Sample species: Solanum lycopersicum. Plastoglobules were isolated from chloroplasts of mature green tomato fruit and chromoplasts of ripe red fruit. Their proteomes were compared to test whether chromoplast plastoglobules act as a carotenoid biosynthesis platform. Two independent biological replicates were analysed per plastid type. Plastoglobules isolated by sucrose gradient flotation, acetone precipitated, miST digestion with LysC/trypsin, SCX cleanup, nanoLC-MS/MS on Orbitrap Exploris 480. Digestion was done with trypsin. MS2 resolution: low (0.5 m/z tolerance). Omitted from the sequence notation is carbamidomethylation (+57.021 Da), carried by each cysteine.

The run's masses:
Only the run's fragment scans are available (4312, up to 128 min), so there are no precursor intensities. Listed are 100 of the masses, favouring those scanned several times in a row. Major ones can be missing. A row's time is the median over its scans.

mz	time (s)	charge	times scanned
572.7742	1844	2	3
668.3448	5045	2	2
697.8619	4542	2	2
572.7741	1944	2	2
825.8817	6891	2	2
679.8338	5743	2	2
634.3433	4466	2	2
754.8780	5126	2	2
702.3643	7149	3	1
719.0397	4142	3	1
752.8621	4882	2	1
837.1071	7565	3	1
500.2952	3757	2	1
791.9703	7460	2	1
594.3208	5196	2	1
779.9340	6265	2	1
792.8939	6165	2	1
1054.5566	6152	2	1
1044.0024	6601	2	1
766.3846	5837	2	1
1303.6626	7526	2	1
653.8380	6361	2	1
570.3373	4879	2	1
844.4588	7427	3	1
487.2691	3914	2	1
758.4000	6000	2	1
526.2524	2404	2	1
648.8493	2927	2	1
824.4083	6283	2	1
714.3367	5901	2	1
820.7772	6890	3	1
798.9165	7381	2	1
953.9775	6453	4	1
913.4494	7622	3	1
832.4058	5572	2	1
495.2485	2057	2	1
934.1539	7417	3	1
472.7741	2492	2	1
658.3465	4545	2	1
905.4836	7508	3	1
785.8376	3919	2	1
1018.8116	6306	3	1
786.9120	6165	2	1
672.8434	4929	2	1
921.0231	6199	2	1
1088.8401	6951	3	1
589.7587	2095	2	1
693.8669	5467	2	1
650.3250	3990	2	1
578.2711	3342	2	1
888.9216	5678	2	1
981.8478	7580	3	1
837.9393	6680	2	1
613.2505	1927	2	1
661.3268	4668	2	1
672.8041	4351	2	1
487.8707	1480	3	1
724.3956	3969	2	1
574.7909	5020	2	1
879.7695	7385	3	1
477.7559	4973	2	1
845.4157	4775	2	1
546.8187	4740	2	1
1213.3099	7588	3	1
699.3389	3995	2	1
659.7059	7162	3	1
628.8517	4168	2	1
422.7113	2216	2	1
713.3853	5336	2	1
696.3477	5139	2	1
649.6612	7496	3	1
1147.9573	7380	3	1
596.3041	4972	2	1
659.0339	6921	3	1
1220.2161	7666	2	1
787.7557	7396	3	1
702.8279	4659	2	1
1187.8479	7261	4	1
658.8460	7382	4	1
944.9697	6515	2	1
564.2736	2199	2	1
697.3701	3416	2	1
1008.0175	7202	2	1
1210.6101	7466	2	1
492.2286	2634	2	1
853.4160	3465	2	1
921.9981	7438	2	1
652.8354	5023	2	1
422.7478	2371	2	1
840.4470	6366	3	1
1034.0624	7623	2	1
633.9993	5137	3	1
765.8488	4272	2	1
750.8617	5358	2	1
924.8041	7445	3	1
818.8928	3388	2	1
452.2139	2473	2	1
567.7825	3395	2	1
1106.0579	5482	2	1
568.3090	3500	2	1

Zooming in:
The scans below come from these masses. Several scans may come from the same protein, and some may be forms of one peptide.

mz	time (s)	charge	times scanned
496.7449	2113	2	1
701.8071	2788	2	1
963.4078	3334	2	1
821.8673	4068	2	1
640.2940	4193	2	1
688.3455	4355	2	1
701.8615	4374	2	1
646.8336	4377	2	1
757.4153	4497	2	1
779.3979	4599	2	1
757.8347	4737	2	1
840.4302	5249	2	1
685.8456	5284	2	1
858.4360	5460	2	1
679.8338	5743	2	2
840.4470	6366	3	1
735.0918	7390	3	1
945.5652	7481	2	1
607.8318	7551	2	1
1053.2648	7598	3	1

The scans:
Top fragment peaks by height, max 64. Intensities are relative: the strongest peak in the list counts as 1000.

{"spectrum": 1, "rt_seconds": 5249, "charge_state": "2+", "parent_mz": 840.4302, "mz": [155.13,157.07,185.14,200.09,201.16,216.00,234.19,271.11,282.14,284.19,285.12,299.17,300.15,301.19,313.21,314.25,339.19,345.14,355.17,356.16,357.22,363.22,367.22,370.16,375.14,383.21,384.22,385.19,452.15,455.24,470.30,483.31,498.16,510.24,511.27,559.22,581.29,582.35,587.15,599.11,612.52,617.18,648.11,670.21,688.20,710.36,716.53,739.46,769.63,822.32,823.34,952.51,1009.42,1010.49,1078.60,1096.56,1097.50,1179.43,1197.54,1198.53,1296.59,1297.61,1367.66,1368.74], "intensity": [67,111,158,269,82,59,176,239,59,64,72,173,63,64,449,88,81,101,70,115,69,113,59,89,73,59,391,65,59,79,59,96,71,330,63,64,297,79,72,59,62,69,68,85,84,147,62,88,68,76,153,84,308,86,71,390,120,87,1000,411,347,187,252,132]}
Annotation:
y2 +SK: 234.19
y3 +E: 363.22
y4 +F: 510.24
y5 +A: 581.29
y6 +E: 710.36
y7 +L: 823.34
y9 +GE: 1009.42
y10 +S: 1096.56
y11 +T: 1197.54
y12 +V: 1296.59
y13 +A: 1367.66
b2 +LA: 185.14
b3 +Q: 313.21
b4 +A: 384.22
b5 +V: 483.31
y3-H2O: 345.14
y10-H2O: 1078.60
y14-H2O++: 739.46
b4-NH3: 367.22
a2: 157.07
a3: 285.12
a4: 356.16
a5: 455.24
y8 or b10-H2O: 952.51
b4 isotope: 385.19
y4 isotope: 511.27
y5 isotope: 582.35
y9 isotope: 1010.49
y10 isotope: 1097.50
y11 isotope: 1198.53
y12 isotope: 1297.61
y13 isotope: 1368.74
Sequences that fit:
- LAQAVTSGELEAFESK - secure, 99%
Protein: Protein TIC110, chloroplastic (LOC101267641, A0A3Q7IWU6)

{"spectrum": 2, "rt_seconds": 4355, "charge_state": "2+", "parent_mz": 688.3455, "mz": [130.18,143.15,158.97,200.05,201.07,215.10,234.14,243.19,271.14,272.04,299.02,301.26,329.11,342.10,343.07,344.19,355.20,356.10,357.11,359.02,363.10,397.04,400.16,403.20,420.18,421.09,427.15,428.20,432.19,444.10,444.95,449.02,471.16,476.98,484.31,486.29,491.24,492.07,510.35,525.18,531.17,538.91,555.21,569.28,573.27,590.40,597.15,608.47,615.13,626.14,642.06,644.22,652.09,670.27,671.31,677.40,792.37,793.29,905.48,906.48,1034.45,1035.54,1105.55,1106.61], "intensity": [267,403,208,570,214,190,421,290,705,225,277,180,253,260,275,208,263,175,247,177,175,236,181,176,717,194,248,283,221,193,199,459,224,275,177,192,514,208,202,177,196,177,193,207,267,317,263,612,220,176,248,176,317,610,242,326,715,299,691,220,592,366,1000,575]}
Annotation:
y2 +SK: 234.14
y3 +W: 420.18
y4 +A: 491.24
y5 +V: 590.40
y6 +S: 677.40
y7 +D: 792.37
y8 +I: 905.48
y9 +E: 1034.45
y10 +A: 1105.55
b2 +AA: 143.15
b3 +Q: 271.14
b4 +A: 342.10
b5 +E: 471.16
y3-NH3: 403.20
y5-NH3: 573.27
a3: 243.19
Imm-W: 158.97
y3 isotope: 421.09
y4 isotope: 492.07
y7 isotope: 793.29
y8 isotope: 906.48
y9 isotope: 1035.54
y10 isotope: 1106.61
Sequences that fit:
- AAQAEIDSVAWSK - secure, 99%
Protein: Phragmoplastin (LOC101246142, A0A3Q7GIC1)

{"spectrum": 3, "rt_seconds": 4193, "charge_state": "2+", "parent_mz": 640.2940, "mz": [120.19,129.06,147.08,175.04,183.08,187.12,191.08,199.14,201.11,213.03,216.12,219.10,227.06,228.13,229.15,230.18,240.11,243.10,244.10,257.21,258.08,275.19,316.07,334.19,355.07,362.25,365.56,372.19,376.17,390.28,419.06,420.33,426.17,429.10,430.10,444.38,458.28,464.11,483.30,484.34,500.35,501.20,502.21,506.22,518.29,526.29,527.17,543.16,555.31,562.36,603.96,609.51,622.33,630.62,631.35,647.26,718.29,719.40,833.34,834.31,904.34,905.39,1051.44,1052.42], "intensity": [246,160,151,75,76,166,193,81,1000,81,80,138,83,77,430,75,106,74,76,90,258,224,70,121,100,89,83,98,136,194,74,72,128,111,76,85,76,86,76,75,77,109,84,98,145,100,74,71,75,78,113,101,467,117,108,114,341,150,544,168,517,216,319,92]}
Annotation:
y1 +K: 147.08
y2 +Q: 275.19
y3 +D: 390.28
y4 +Q: 518.29
y5 +E: 647.26
y6 +A: 718.29
y7 +D: 833.34
y8 +A: 904.34
y9 +F: 1051.44
y9++: 526.29
b2 +DL: 229.15
b3 +F: 376.17
b5 +AD: 562.36
y1-H2O: 129.06
y2-H2O: 257.21
y2-NH3: 258.08
y3-H2O: 372.19
y4-H2O: 500.35
y4-NH3: 501.20
b4-H2O: 429.10
a2: 201.11
a4: 419.06
parent-H2O++: 631.35
Imm-F: 120.19
y6 isotope: 719.40
y7 isotope: 834.31
y8 isotope: 905.39
y9 isotope: 1052.42
Sequences that fit:
- DLFADAEQDQK - secure, 99%
Protein: Vesicle-fusing ATPase (A0A3Q7FAZ1)

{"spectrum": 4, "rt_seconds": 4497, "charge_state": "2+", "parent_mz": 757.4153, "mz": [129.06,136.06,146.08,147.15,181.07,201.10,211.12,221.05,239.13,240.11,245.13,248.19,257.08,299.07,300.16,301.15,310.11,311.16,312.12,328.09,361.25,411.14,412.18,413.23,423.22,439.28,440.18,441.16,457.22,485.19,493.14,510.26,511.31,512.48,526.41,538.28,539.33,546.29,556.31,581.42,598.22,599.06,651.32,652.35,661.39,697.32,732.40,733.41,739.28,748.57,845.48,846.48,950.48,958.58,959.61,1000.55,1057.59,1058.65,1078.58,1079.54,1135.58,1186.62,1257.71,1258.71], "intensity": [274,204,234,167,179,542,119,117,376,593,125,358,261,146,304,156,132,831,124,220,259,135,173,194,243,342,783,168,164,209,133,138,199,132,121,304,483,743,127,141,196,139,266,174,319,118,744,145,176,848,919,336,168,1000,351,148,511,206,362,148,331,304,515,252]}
Annotation:
y1 +K: 147.15
y2 +T: 248.19
y3 +I: 361.25
y5 +GQ: 546.29
y6 +D: 661.39
y7 +A: 732.40
y8 +L: 845.48
y8++: 423.22
y9 +I: 958.58
y10 +V: 1057.59
y11 +E: 1186.62
y12 +A: 1257.71
b2 +QQ: 257.08
b3 +A: 328.09
b4 +E: 457.22
b5 +V: 556.31
y1-H2O: 129.06
b2-H2O: 239.13
b2-NH3: 240.11
b3-H2O: 310.11
b3-NH3: 311.16
b4-H2O: 439.28
b4-NH3: 440.18
b5-H2O: 538.28
b5-NH3: 539.33
b6-H2O: 651.32
b9-H2O: 950.48
b11-H2O: 1135.58
a3: 300.16
parent-H2O++: 748.57
b4-NH3 isotope: 441.16
y7 isotope: 733.41
y8 isotope: 846.48
y9 isotope: 959.61
y10 isotope: 1058.65
y12 isotope: 1258.71
Sequences that fit:
- QQAEVILADGQITK - secure, 99%
Protein: Protein TIC110, chloroplastic (LOC101267641, A0A3Q7IWU6)

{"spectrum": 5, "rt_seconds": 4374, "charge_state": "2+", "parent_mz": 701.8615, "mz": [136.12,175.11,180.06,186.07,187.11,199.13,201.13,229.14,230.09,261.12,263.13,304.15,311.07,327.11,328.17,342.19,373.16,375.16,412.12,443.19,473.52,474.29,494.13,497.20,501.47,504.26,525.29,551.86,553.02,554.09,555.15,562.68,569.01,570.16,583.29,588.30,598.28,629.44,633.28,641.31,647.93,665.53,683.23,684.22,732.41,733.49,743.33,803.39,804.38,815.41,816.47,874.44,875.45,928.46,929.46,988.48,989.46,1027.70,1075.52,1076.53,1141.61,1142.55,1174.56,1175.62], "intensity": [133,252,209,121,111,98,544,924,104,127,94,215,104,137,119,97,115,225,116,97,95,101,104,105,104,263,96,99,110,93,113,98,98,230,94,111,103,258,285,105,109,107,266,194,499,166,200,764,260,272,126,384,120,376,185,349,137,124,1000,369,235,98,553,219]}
Annotation:
y1 +R: 175.11
y2 +E: 304.15
y4 +SL: 504.26
y5 +E: 633.28
y6 +V: 732.41
y7 +A: 803.39
y8 +A: 874.44
y9 +N: 988.48
y10 +S: 1075.52
y11 +V: 1174.56
b2 +VE: 229.14
b3 +V: 328.17
b6-NH3: 583.29
a2: 201.13
y6 isotope: 733.49
y7 isotope: 804.38
y8 isotope: 875.45
y9 isotope: 989.46
y10 isotope: 1076.53
y11 isotope: 1175.62
Sequences that fit:
- VEVSNAAVESLER - secure, 99%
Protein: Phragmoplastin (LOC101246142, A0A3Q7GIC1)

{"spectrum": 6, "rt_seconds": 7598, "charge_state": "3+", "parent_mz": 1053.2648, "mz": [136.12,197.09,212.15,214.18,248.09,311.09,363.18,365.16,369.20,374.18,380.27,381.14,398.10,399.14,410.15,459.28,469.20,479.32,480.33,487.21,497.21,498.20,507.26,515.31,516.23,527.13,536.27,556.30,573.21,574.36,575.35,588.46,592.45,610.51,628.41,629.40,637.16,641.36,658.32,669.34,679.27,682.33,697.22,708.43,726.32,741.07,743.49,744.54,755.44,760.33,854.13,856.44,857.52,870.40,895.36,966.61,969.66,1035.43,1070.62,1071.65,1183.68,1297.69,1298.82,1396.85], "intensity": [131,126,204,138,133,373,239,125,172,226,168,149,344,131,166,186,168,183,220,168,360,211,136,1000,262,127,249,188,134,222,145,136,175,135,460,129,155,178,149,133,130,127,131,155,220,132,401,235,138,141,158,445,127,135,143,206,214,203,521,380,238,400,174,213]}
Annotation:
y2 +TK: 248.09
y6: 628.41
y7 +D: 743.49
y8 +I: 856.44
y9 +L: 969.66
y10 +T: 1070.62
y12 +NL: 1297.69
y13 +V: 1396.85
y16++ +PNV: 854.13
b3-H2O: 311.09
b5-H2O: 497.21
b7-NH3: 708.43
b8-H2O: 870.40
a2: 214.18
y5 or b5: 515.31
y11 or b11-H2O: 1183.68
Imm-Y: 136.12
y6 isotope: 629.40
y7 isotope: 744.54
y8 isotope: 857.52
y10 isotope: 1071.65
y12 isotope: 1298.82
Sequences that fit:
- QISSVPIYLSIYSPNVVNLTLIDLPGLTK - probable, 90%
Protein: Phragmoplastin (LOC101246142, A0A3Q7GIC1)

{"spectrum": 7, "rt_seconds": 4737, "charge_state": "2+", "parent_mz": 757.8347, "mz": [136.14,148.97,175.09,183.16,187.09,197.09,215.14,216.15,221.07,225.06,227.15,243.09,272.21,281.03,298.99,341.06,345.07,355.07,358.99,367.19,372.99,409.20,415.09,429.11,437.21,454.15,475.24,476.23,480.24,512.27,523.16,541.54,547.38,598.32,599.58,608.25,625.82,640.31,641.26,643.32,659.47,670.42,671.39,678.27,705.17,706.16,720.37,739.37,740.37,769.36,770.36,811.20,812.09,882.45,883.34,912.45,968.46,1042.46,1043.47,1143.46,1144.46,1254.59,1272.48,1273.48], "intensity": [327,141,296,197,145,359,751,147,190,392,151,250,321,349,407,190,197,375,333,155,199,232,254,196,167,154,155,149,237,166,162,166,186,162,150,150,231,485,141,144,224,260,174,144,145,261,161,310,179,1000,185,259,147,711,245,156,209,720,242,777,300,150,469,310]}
Annotation:
y1 +R: 175.09
y4 +SAF: 480.24
y5 +C: 640.31
y6 +E: 769.36
y7 +I: 882.45
y8 +C: 1042.46
y9 +T: 1143.46
y10 +E: 1272.48
b2 +EI: 243.09
b2-H2O: 225.06
a2: 215.14
y5 isotope: 641.26
y6 isotope: 770.36
y7 isotope: 883.34
y8 isotope: 1043.47
y9 isotope: 1144.46
y10 isotope: 1273.48
Sequences that fit:
- EIETCIECSAFR - secure, 99%
Protein: Mitochondrial Rho GTPase (A0A3Q7EN57)

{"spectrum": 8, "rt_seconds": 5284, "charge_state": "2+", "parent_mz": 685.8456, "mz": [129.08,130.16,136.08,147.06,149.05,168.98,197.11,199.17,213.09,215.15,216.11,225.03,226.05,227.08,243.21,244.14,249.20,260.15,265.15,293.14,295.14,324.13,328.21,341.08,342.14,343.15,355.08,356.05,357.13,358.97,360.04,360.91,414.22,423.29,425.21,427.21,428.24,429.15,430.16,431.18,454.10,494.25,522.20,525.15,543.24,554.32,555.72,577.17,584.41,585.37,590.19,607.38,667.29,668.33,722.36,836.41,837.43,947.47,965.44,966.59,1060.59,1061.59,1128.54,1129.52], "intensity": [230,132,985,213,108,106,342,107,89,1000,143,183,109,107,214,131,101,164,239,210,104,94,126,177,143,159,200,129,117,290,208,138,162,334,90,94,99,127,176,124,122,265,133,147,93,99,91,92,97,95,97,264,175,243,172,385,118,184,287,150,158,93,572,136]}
Annotation:
y1 +K: 147.06
y2 +L: 260.15
y3 +Y: 423.29
y4 +A: 494.25
y5 +L: 607.38
y6 +D: 722.36
y7 +N: 836.41
y8 +E: 965.44
y9 +Y: 1128.54
y1-H2O: 129.08
y8-H2O: 947.47
b2-H2O: 225.03
a2: 215.15
b2 or y2-NH3: 243.21
Imm-Y: 136.08
y7 isotope: 837.43
y8 isotope: 966.59
y9 isotope: 1129.52
Sequences that fit:
- EIYENDLAYLK - secure, 99%
Protein: Methylenetetrahydrofolate reductase (LOC101255258, A0A3Q7IQV2)

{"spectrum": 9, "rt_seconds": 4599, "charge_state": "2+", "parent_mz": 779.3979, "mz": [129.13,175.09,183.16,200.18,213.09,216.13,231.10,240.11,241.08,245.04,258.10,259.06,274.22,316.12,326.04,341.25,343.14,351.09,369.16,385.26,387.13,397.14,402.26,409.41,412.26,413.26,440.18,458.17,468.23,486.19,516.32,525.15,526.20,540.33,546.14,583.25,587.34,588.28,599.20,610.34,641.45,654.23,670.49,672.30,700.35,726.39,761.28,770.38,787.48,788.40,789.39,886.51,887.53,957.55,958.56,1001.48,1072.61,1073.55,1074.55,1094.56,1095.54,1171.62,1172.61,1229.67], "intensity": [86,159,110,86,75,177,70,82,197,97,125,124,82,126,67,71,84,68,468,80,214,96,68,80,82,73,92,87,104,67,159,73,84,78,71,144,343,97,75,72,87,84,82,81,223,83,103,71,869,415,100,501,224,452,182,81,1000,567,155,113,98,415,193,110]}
Annotation:
y1 +R: 175.09
y2 +V: 274.22
y3 +Q: 402.26
y4 +N: 516.32
y5 +A: 587.34
y6 +L: 700.35
y7 +S: 787.48
y8 +V: 886.51
y9 +A: 957.55
y10 +D: 1072.61
y11 +V: 1171.62
b2 +EE: 259.06
b3 +Q: 387.13
b4 +V: 486.19
b6 +DA: 672.30
b2-H2O: 241.08
b3-H2O: 369.16
b4-H2O: 468.23
b5-H2O: 583.25
b6-H2O: 654.23
a2: 231.10
a4: 458.17
y5 isotope: 588.28
y7 isotope: 788.40
y8 isotope: 887.53
y9 isotope: 958.56
y10 isotope: 1073.55
y11 isotope: 1172.61
Sequences that fit:
- EEQVDAVSLANQVR - secure, 99%
Protein: Vesicle-fusing ATPase (A0A3Q7FAZ1)

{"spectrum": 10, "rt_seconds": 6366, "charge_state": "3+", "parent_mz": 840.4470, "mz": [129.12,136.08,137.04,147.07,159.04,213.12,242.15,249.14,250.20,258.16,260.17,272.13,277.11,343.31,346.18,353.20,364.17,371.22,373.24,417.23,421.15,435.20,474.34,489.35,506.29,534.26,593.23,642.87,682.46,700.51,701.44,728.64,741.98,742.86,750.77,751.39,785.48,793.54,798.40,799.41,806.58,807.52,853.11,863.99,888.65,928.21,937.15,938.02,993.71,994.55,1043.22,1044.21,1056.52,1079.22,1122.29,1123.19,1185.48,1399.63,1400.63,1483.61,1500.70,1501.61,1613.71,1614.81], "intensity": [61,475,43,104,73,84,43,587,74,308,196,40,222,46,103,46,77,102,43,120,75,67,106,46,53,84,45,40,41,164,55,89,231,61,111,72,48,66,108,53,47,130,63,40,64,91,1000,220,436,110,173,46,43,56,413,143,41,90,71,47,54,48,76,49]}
Annotation:
y1 +K: 147.07
y2 +I: 260.17
y3 +I: 373.24
y4 +T: 474.34
y15++: 853.11
y16++ +A: 888.65
y17++ +P: 937.15
y18++ +L: 993.71
y19++ +V: 1043.22
y21++ +SA: 1122.29
b2 +YI: 277.11
b3 +S: 364.17
b4 +A: 435.20
b5 +V: 534.26
y1-H2O: 129.12
y2-H2O: 242.15
y17-H2O++: 928.21
b3-H2O: 346.18
b4-H2O: 417.23
b8-NH3: 798.40
b15-H2O++: 785.48
a2: 249.14
Imm-Y: 136.08
Sequences that fit:
- YISAVLPASTEELRGDEVDTIIK - secure, 99%
Protein: Protein TIC110, chloroplastic (LOC101267641, A0A3Q7IWU6)

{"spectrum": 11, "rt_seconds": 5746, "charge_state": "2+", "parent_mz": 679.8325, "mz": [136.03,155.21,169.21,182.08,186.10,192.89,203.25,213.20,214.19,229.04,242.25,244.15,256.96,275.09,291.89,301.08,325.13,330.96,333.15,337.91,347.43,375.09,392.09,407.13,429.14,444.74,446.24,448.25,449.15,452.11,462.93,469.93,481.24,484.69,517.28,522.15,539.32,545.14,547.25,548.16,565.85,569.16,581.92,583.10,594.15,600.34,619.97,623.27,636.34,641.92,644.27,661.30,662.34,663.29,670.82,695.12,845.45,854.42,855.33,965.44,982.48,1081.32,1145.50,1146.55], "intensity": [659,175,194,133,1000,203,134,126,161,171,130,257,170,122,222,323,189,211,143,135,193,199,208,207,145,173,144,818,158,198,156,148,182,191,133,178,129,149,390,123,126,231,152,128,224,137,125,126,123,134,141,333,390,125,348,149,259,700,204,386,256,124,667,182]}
Annotation:
y2 +PK: 244.15
y3 +G: 301.08
y4 +F: 448.25
y5 +V: 547.25
y7 +CF: 854.42
y8 +Q: 982.48
y9 +Y: 1145.50
b2 +NV: 214.19
y8-NH3: 965.44
a2: 186.10
parent-H2O++: 670.82
Imm-Y: 136.03
y4 isotope: 449.15
y5 isotope: 548.16
y7 isotope: 855.33
y9 isotope: 1146.55
Sequences that fit:
- NVYQCFVFGPK - secure, 99%
Protein: Mitochondrial Rho GTPase (A0A3Q7EN57)

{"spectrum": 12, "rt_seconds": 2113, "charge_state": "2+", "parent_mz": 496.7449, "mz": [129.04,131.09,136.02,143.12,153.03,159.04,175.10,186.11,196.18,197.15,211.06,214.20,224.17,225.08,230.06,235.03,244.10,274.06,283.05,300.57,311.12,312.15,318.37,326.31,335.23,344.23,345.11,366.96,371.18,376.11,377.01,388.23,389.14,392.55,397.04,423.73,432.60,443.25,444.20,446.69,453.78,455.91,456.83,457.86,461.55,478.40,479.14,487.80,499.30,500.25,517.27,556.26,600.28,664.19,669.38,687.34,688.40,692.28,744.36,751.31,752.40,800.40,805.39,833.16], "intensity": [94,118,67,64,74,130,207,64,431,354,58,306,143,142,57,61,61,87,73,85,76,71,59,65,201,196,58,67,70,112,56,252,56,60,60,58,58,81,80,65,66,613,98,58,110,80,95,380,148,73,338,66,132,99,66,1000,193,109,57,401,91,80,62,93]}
Annotation:
y1 +R: 175.10
y2 +V: 274.06
y3 +N: 388.23
y4 +E: 517.27
y5 +M(ox): 664.19
y6 +S: 751.31
y6++: 376.11
y3-NH3: 371.18
b2-H2O: 224.17
b3-H2O: 311.12
b7-H2O: 800.40
a2: 214.20
parent-H2O++: 487.80
y3 isotope: 389.14
y6 isotope: 752.40
Sequences that fit:
- QLSM(ox)ENVR - secure, 99%
Protein: Phragmoplastin (LOC101246142, A0A3Q7GIC1)

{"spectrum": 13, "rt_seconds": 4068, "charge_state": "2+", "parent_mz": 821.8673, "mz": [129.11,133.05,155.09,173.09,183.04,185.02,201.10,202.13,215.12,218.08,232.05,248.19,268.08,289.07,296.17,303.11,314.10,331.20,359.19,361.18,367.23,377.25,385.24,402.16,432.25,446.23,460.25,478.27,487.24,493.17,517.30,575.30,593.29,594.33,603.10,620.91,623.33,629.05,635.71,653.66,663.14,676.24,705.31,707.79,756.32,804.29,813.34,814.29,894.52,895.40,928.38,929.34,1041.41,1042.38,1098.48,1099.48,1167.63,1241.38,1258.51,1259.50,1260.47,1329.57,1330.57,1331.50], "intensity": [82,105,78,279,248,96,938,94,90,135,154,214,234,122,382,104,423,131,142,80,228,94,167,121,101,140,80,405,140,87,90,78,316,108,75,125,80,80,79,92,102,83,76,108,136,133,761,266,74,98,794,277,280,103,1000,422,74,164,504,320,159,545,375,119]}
Annotation:
y2 +TK: 248.19
y3 +E: 377.25
y4 +T: 478.27
y5 +D: 593.29
y6 +Y: 756.32
y7 +G: 813.34
y8 +D: 928.38
y9 +I: 1041.41
y10 +G: 1098.48
y11 +C: 1258.51
y12 +A: 1329.57
b2 +EA: 201.10
b3 +I: 314.10
b4 +A: 385.24
y1-H2O: 129.11
y3-H2O: 359.19
y4-H2O: 460.25
y5-H2O: 575.30
y11-H2O++: 620.91
b2-H2O: 183.04
b3-H2O: 296.17
b4-H2O: 367.23
a2: 173.09
a5: 517.30
y5 isotope: 594.33
y7 isotope: 814.29
y8 isotope: 929.34
y9 isotope: 1042.38
y10 isotope: 1099.48
y11 isotope: 1259.50
y12 isotope: 1330.57
Sequences that fit:
- EAIACGIDGYDTETK - secure, 99%
Protein: Protein TIC110, chloroplastic (LOC101267641, A0A3Q7IWU6)

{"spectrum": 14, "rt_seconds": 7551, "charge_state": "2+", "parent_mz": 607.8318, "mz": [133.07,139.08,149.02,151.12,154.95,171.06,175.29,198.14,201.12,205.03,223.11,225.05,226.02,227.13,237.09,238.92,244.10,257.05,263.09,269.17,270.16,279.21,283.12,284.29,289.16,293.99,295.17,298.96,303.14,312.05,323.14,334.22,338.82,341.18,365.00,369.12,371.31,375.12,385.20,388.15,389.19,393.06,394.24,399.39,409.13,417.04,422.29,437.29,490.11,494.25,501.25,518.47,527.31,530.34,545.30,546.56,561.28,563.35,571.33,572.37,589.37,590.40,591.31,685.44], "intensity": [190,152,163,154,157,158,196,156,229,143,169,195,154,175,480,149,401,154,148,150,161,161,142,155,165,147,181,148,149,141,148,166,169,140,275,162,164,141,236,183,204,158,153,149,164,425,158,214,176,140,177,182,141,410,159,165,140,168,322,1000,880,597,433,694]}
Annotation:
y1 +R: 175.29
y2 +N: 289.16
y3 +V: 388.15
y4 +L: 501.25
y5 +A: 572.37
y6 +I: 685.44
b2 +(ac)-ME: 303.14
b3 +N: 417.04
b4 +L: 530.34
a3: 389.19
Sequences that fit:
- (ac)-MENLIALVNR - secure, 99%
Protein: Phragmoplastin (LOC101246142, A0A3Q7GIC1)

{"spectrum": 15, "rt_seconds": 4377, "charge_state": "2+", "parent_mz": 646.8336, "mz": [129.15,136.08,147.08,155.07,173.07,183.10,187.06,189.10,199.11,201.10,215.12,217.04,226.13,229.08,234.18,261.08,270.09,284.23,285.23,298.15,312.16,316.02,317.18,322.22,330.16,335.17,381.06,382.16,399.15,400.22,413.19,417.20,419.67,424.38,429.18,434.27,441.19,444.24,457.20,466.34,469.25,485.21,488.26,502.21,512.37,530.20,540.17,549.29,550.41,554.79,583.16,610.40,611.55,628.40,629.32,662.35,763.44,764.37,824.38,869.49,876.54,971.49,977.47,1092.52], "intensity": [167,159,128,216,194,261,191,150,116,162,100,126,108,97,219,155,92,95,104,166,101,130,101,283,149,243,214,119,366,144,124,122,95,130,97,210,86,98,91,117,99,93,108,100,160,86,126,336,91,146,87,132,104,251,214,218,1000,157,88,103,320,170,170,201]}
Annotation:
y1 +K: 147.08
y2 +S: 234.18
y3 +T: 335.17
y4 +V: 434.27
y5 +D: 549.29
y6 +L: 662.35
y7 +T: 763.44
y8 +I: 876.54
y9 +T: 977.47
y10 +D: 1092.52
b2 +EA: 201.10
b3 +D: 316.02
b4 +T: 417.20
b5 +I: 530.20
y1-H2O: 129.15
b2-H2O: 183.10
b3-H2O: 298.15
b4-H2O: 399.15
a2: 173.07
a5: 502.21
y5 isotope: 550.41
y7 isotope: 764.37
Sequences that fit:
- EADTITLDVTSK - secure, 99%
Protein: Protein TIC110, chloroplastic (LOC101267641, A0A3Q7IWU6)

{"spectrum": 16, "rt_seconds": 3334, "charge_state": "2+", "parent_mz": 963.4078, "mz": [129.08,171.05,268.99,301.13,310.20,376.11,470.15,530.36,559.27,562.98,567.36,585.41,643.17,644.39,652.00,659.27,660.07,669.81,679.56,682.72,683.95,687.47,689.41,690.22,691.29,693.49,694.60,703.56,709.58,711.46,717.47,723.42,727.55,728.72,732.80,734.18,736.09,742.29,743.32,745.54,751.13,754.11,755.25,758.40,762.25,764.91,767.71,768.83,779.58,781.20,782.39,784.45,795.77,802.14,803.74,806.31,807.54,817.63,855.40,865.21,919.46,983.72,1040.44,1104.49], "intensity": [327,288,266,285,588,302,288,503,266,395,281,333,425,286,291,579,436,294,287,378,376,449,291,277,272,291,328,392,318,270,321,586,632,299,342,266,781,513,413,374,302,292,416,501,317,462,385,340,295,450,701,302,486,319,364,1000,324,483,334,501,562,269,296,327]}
Annotation:
y2 +YK: 310.20
y4 +GY: 530.36
y5 +E: 659.27
y6 +M(ox): 806.31
y7 +I: 919.46
y9 +GQ: 1104.49
b2 +VA: 171.05
y1-H2O: 129.08
Sequences that fit:
- VAETCNM(ox)GQIM(ox)EGYYK - probable, 90%
Protein: GST C-terminal domain-containing protein (LOC101264336, A0A3Q7H1X6)

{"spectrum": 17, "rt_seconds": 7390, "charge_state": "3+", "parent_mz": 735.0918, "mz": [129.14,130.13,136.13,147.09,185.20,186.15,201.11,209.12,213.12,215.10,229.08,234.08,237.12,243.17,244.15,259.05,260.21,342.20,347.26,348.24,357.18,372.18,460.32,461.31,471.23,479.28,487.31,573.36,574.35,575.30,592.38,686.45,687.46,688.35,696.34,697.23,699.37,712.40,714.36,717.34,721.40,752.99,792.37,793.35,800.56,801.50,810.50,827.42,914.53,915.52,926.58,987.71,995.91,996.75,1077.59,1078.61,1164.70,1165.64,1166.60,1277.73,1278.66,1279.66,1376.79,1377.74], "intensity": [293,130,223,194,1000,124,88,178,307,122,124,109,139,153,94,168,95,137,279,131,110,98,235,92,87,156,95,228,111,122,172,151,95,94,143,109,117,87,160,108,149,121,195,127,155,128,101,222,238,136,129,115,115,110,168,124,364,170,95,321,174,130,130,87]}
Annotation:
y1 +K: 147.09
y2 +L: 260.21
y3 +S: 347.26
y4 +I: 460.32
y5 +L: 573.36
y6 +L: 686.45
y7 +N: 800.56
y8 +N: 914.53
y9 +Y: 1077.59
y10 +S: 1164.70
y11 +L: 1277.73
y12 +V: 1376.79
y13++ +K: 752.99
y14++ +D: 810.50
y17++ +EEL: 995.91
b2 +VI: 213.12
b3 +E: 342.20
b4 +E: 471.23
b6 +LD: 699.37
b7 +K: 827.42
b8 +V: 926.58
y2-NH3: 243.17
a2: 185.20
Imm-Y: 136.13
y4 isotope: 461.31
y5 isotope: 574.35
y8 isotope: 915.52
y9 isotope: 1078.61
y10 isotope: 1165.64
y11 isotope: 1278.66
y12 isotope: 1377.74
Sequences that fit:
- VIEELDKVLSYNNLLISLK - secure, 99%
Protein: Protein TIC110, chloroplastic (LOC101267641, A0A3Q7IWU6)

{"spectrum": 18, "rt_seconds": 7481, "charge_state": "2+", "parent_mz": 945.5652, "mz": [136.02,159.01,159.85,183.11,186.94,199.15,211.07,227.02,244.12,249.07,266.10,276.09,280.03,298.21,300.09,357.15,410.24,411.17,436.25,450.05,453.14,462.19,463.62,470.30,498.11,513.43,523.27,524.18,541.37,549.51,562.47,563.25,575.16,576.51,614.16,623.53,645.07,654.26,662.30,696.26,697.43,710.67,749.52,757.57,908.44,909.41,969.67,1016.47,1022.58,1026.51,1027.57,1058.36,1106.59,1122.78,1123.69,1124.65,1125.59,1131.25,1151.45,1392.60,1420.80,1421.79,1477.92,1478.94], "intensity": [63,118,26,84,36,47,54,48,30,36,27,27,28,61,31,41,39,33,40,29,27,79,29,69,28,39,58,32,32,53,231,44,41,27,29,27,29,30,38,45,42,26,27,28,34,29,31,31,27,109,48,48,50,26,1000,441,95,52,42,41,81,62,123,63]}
Annotation:
y4: 462.19
y5 +I: 575.16
y9: 1026.51
y10 +P: 1123.69
y10++: 562.47
y13 +PSL: 1420.80
y14 +G: 1477.92
b2 +LL: 227.02
b4 +WG: 470.30
b6 +PS: 654.26
y3-H2O: 357.15
y10-NH3: 1106.59
b7-H2O: 749.52
a2: 199.15
Imm-W: 159.01
y9 isotope: 1027.57
y10 isotope: 1124.65
y13 isotope: 1421.79
y14 isotope: 1478.94
Sequences that fit:
- LLWGPSLPPQLLISTVR - secure, 99%
Protein: GST C-terminal domain-containing protein (LOC101264336, A0A3Q7H1X6)

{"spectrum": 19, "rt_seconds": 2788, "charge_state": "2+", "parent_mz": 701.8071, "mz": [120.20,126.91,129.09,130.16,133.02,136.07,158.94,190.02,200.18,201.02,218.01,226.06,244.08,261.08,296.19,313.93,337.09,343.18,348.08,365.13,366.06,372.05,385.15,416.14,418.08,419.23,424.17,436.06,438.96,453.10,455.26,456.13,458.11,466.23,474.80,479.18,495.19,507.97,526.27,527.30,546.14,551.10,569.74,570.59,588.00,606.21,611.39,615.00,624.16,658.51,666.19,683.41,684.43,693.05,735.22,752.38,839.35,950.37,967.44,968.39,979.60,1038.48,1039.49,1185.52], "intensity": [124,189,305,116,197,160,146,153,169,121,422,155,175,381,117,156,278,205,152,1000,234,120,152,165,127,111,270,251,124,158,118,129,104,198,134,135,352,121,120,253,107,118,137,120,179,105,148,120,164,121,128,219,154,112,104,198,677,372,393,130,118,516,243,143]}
Annotation:
y2 +NK: 261.08
y3 +Y: 424.17
y4 +A: 495.19
y5 +E: 624.16
y6 +Q: 752.38
y7 +S: 839.35
y8 +Q: 967.44
y9 +A: 1038.48
y10 +F: 1185.52
b2 +CG: 218.01
b3 +F: 365.13
b4 +A: 436.06
y1-H2O: 129.09
y2-NH3: 244.08
y5-H2O: 606.21
y8-NH3: 950.37
b4-H2O: 418.08
b5-H2O: 546.14
a1: 133.02
a2: 190.02
a3: 337.09
parent-H2O++: 693.05
Imm-Y: 136.07
b3 isotope: 366.06
y8 isotope: 968.39
y9 isotope: 1039.49
Sequences that fit:
- CGFAQSQEAYNK - secure, 99%
Protein: GST C-terminal domain-containing protein (LOC101264336, A0A3Q7H1X6)

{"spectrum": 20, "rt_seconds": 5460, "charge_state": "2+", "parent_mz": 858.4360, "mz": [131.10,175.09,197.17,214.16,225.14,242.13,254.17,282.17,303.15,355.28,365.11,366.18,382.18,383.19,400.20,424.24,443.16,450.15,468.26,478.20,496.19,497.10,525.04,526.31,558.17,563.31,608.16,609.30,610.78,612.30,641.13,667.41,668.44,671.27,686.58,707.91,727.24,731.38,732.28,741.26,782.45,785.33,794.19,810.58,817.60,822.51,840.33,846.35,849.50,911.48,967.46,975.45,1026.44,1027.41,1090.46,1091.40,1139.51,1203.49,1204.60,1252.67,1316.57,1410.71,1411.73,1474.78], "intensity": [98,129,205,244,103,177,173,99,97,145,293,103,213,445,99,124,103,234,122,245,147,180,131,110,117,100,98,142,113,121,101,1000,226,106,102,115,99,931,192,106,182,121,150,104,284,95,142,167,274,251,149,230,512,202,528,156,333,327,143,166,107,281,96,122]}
Annotation:
y1 +R: 175.09
y2 +Q: 303.15
y3 +M(ox): 450.15
y4 +I: 563.31
y6 +PA: 731.38
y7 +D: 846.35
y8 +E: 975.45
y9 +D: 1090.46
y10 +L: 1203.49
y11 +L: 1316.57
y13 +GT: 1474.78
b2 +QL: 242.13
b4 +GT: 400.20
b7 +LLD: 741.26
b2-NH3: 225.14
b3-NH3: 282.17
b4-H2O: 382.18
b4-NH3: 383.19
b5-NH3: 496.19
b6-NH3: 609.30
b9-H2O: 967.46
a2: 214.16
parent-H2O++: 849.50
y6 isotope: 732.28
y9 isotope: 1091.40
y10 isotope: 1204.60
Sequences that fit:
- QLGTLLDEDPAIM(ox)QR - secure, 99%
Protein: Phragmoplastin (LOC101246142, A0A3Q7GIC1)

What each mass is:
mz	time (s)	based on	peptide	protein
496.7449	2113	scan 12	QLSM(ox)ENVR	Phragmoplastin (A0A3Q7GIC1)
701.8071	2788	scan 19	CGFAQSQEAYNK	GST C-terminal domain-containing protein (A0A3Q7H1X6)
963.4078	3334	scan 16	VAETCNM(ox)GQIM(ox)EGYYK	GST C-terminal domain-containing protein (A0A3Q7H1X6)
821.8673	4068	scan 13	EAIACGIDGYDTETK	Protein TIC110, chloroplastic (A0A3Q7IWU6)
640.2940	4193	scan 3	DLFADAEQDQK	Vesicle-fusing ATPase (A0A3Q7FAZ1)
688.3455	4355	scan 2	AAQAEIDSVAWSK	Phragmoplastin (A0A3Q7GIC1)
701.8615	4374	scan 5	VEVSNAAVESLER	Phragmoplastin (A0A3Q7GIC1)
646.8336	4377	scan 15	EADTITLDVTSK	Protein TIC110, chloroplastic (A0A3Q7IWU6)
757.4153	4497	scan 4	QQAEVILADGQITK	Protein TIC110, chloroplastic (A0A3Q7IWU6)
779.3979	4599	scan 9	EEQVDAVSLANQVR	Vesicle-fusing ATPase (A0A3Q7FAZ1)
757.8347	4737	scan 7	EIETCIECSAFR	Mitochondrial Rho GTPase (A0A3Q7EN57)
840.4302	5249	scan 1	LAQAVTSGELEAFESK	Protein TIC110, chloroplastic (A0A3Q7IWU6)
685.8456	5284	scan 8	EIYENDLAYLK	Methylenetetrahydrofolate reductase (A0A3Q7IQV2)
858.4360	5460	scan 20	QLGTLLDEDPAIM(ox)QR	Phragmoplastin (A0A3Q7GIC1)
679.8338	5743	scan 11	NVYQCFVFGPK	Mitochondrial Rho GTPase (A0A3Q7EN57)
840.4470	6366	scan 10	YISAVLPASTEELRGDEVDTIIK	Protein TIC110, chloroplastic (A0A3Q7IWU6)
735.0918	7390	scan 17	VIEELDKVLSYNNLLISLK	Protein TIC110, chloroplastic (A0A3Q7IWU6)
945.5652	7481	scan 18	LLWGPSLPPQLLISTVR	GST C-terminal domain-containing protein (A0A3Q7H1X6)
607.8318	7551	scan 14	(ac)-MENLIALVNR	Phragmoplastin (A0A3Q7GIC1)
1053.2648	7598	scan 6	QISSVPIYLSIYSPNVVNLTLIDLPGLTK	Phragmoplastin (A0A3Q7GIC1)

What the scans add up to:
- Scans 1, 4, 10, 13, 15 and 17: 6 peptides of Protein TIC110, chloroplastic (LOC101267641, A0A3Q7IWU6). These scans cover residues 190-212, 367-385, 454-465, 471-486, 565-579 and 773-786 of its 1005 residues.
- Scans 2, 5, 6, 12, 14 and 20: 6 peptides of Phragmoplastin (LOC101246142, A0A3Q7GIC1). These scans cover residues 1-10, 119-147, 379-386, 454-466, 570-584 and 597-609 of its 609 residues.
- Scans 3 and 9: 2 peptides of Vesicle-fusing ATPase (A0A3Q7FAZ1). These scans cover residues 69-82 and 253-263 of its 692 residues.
- Scans 7 and 11: 2 peptides of Mitochondrial Rho GTPase (A0A3Q7EN57). These scans cover residues 152-163 and 441-451 of its 671 residues.
- Scans 16, 18 and 19: 3 peptides of GST C-terminal domain-containing protein (LOC101264336, A0A3Q7H1X6). These scans cover residues 58-74, 267-278 and 353-368 of its 412 residues.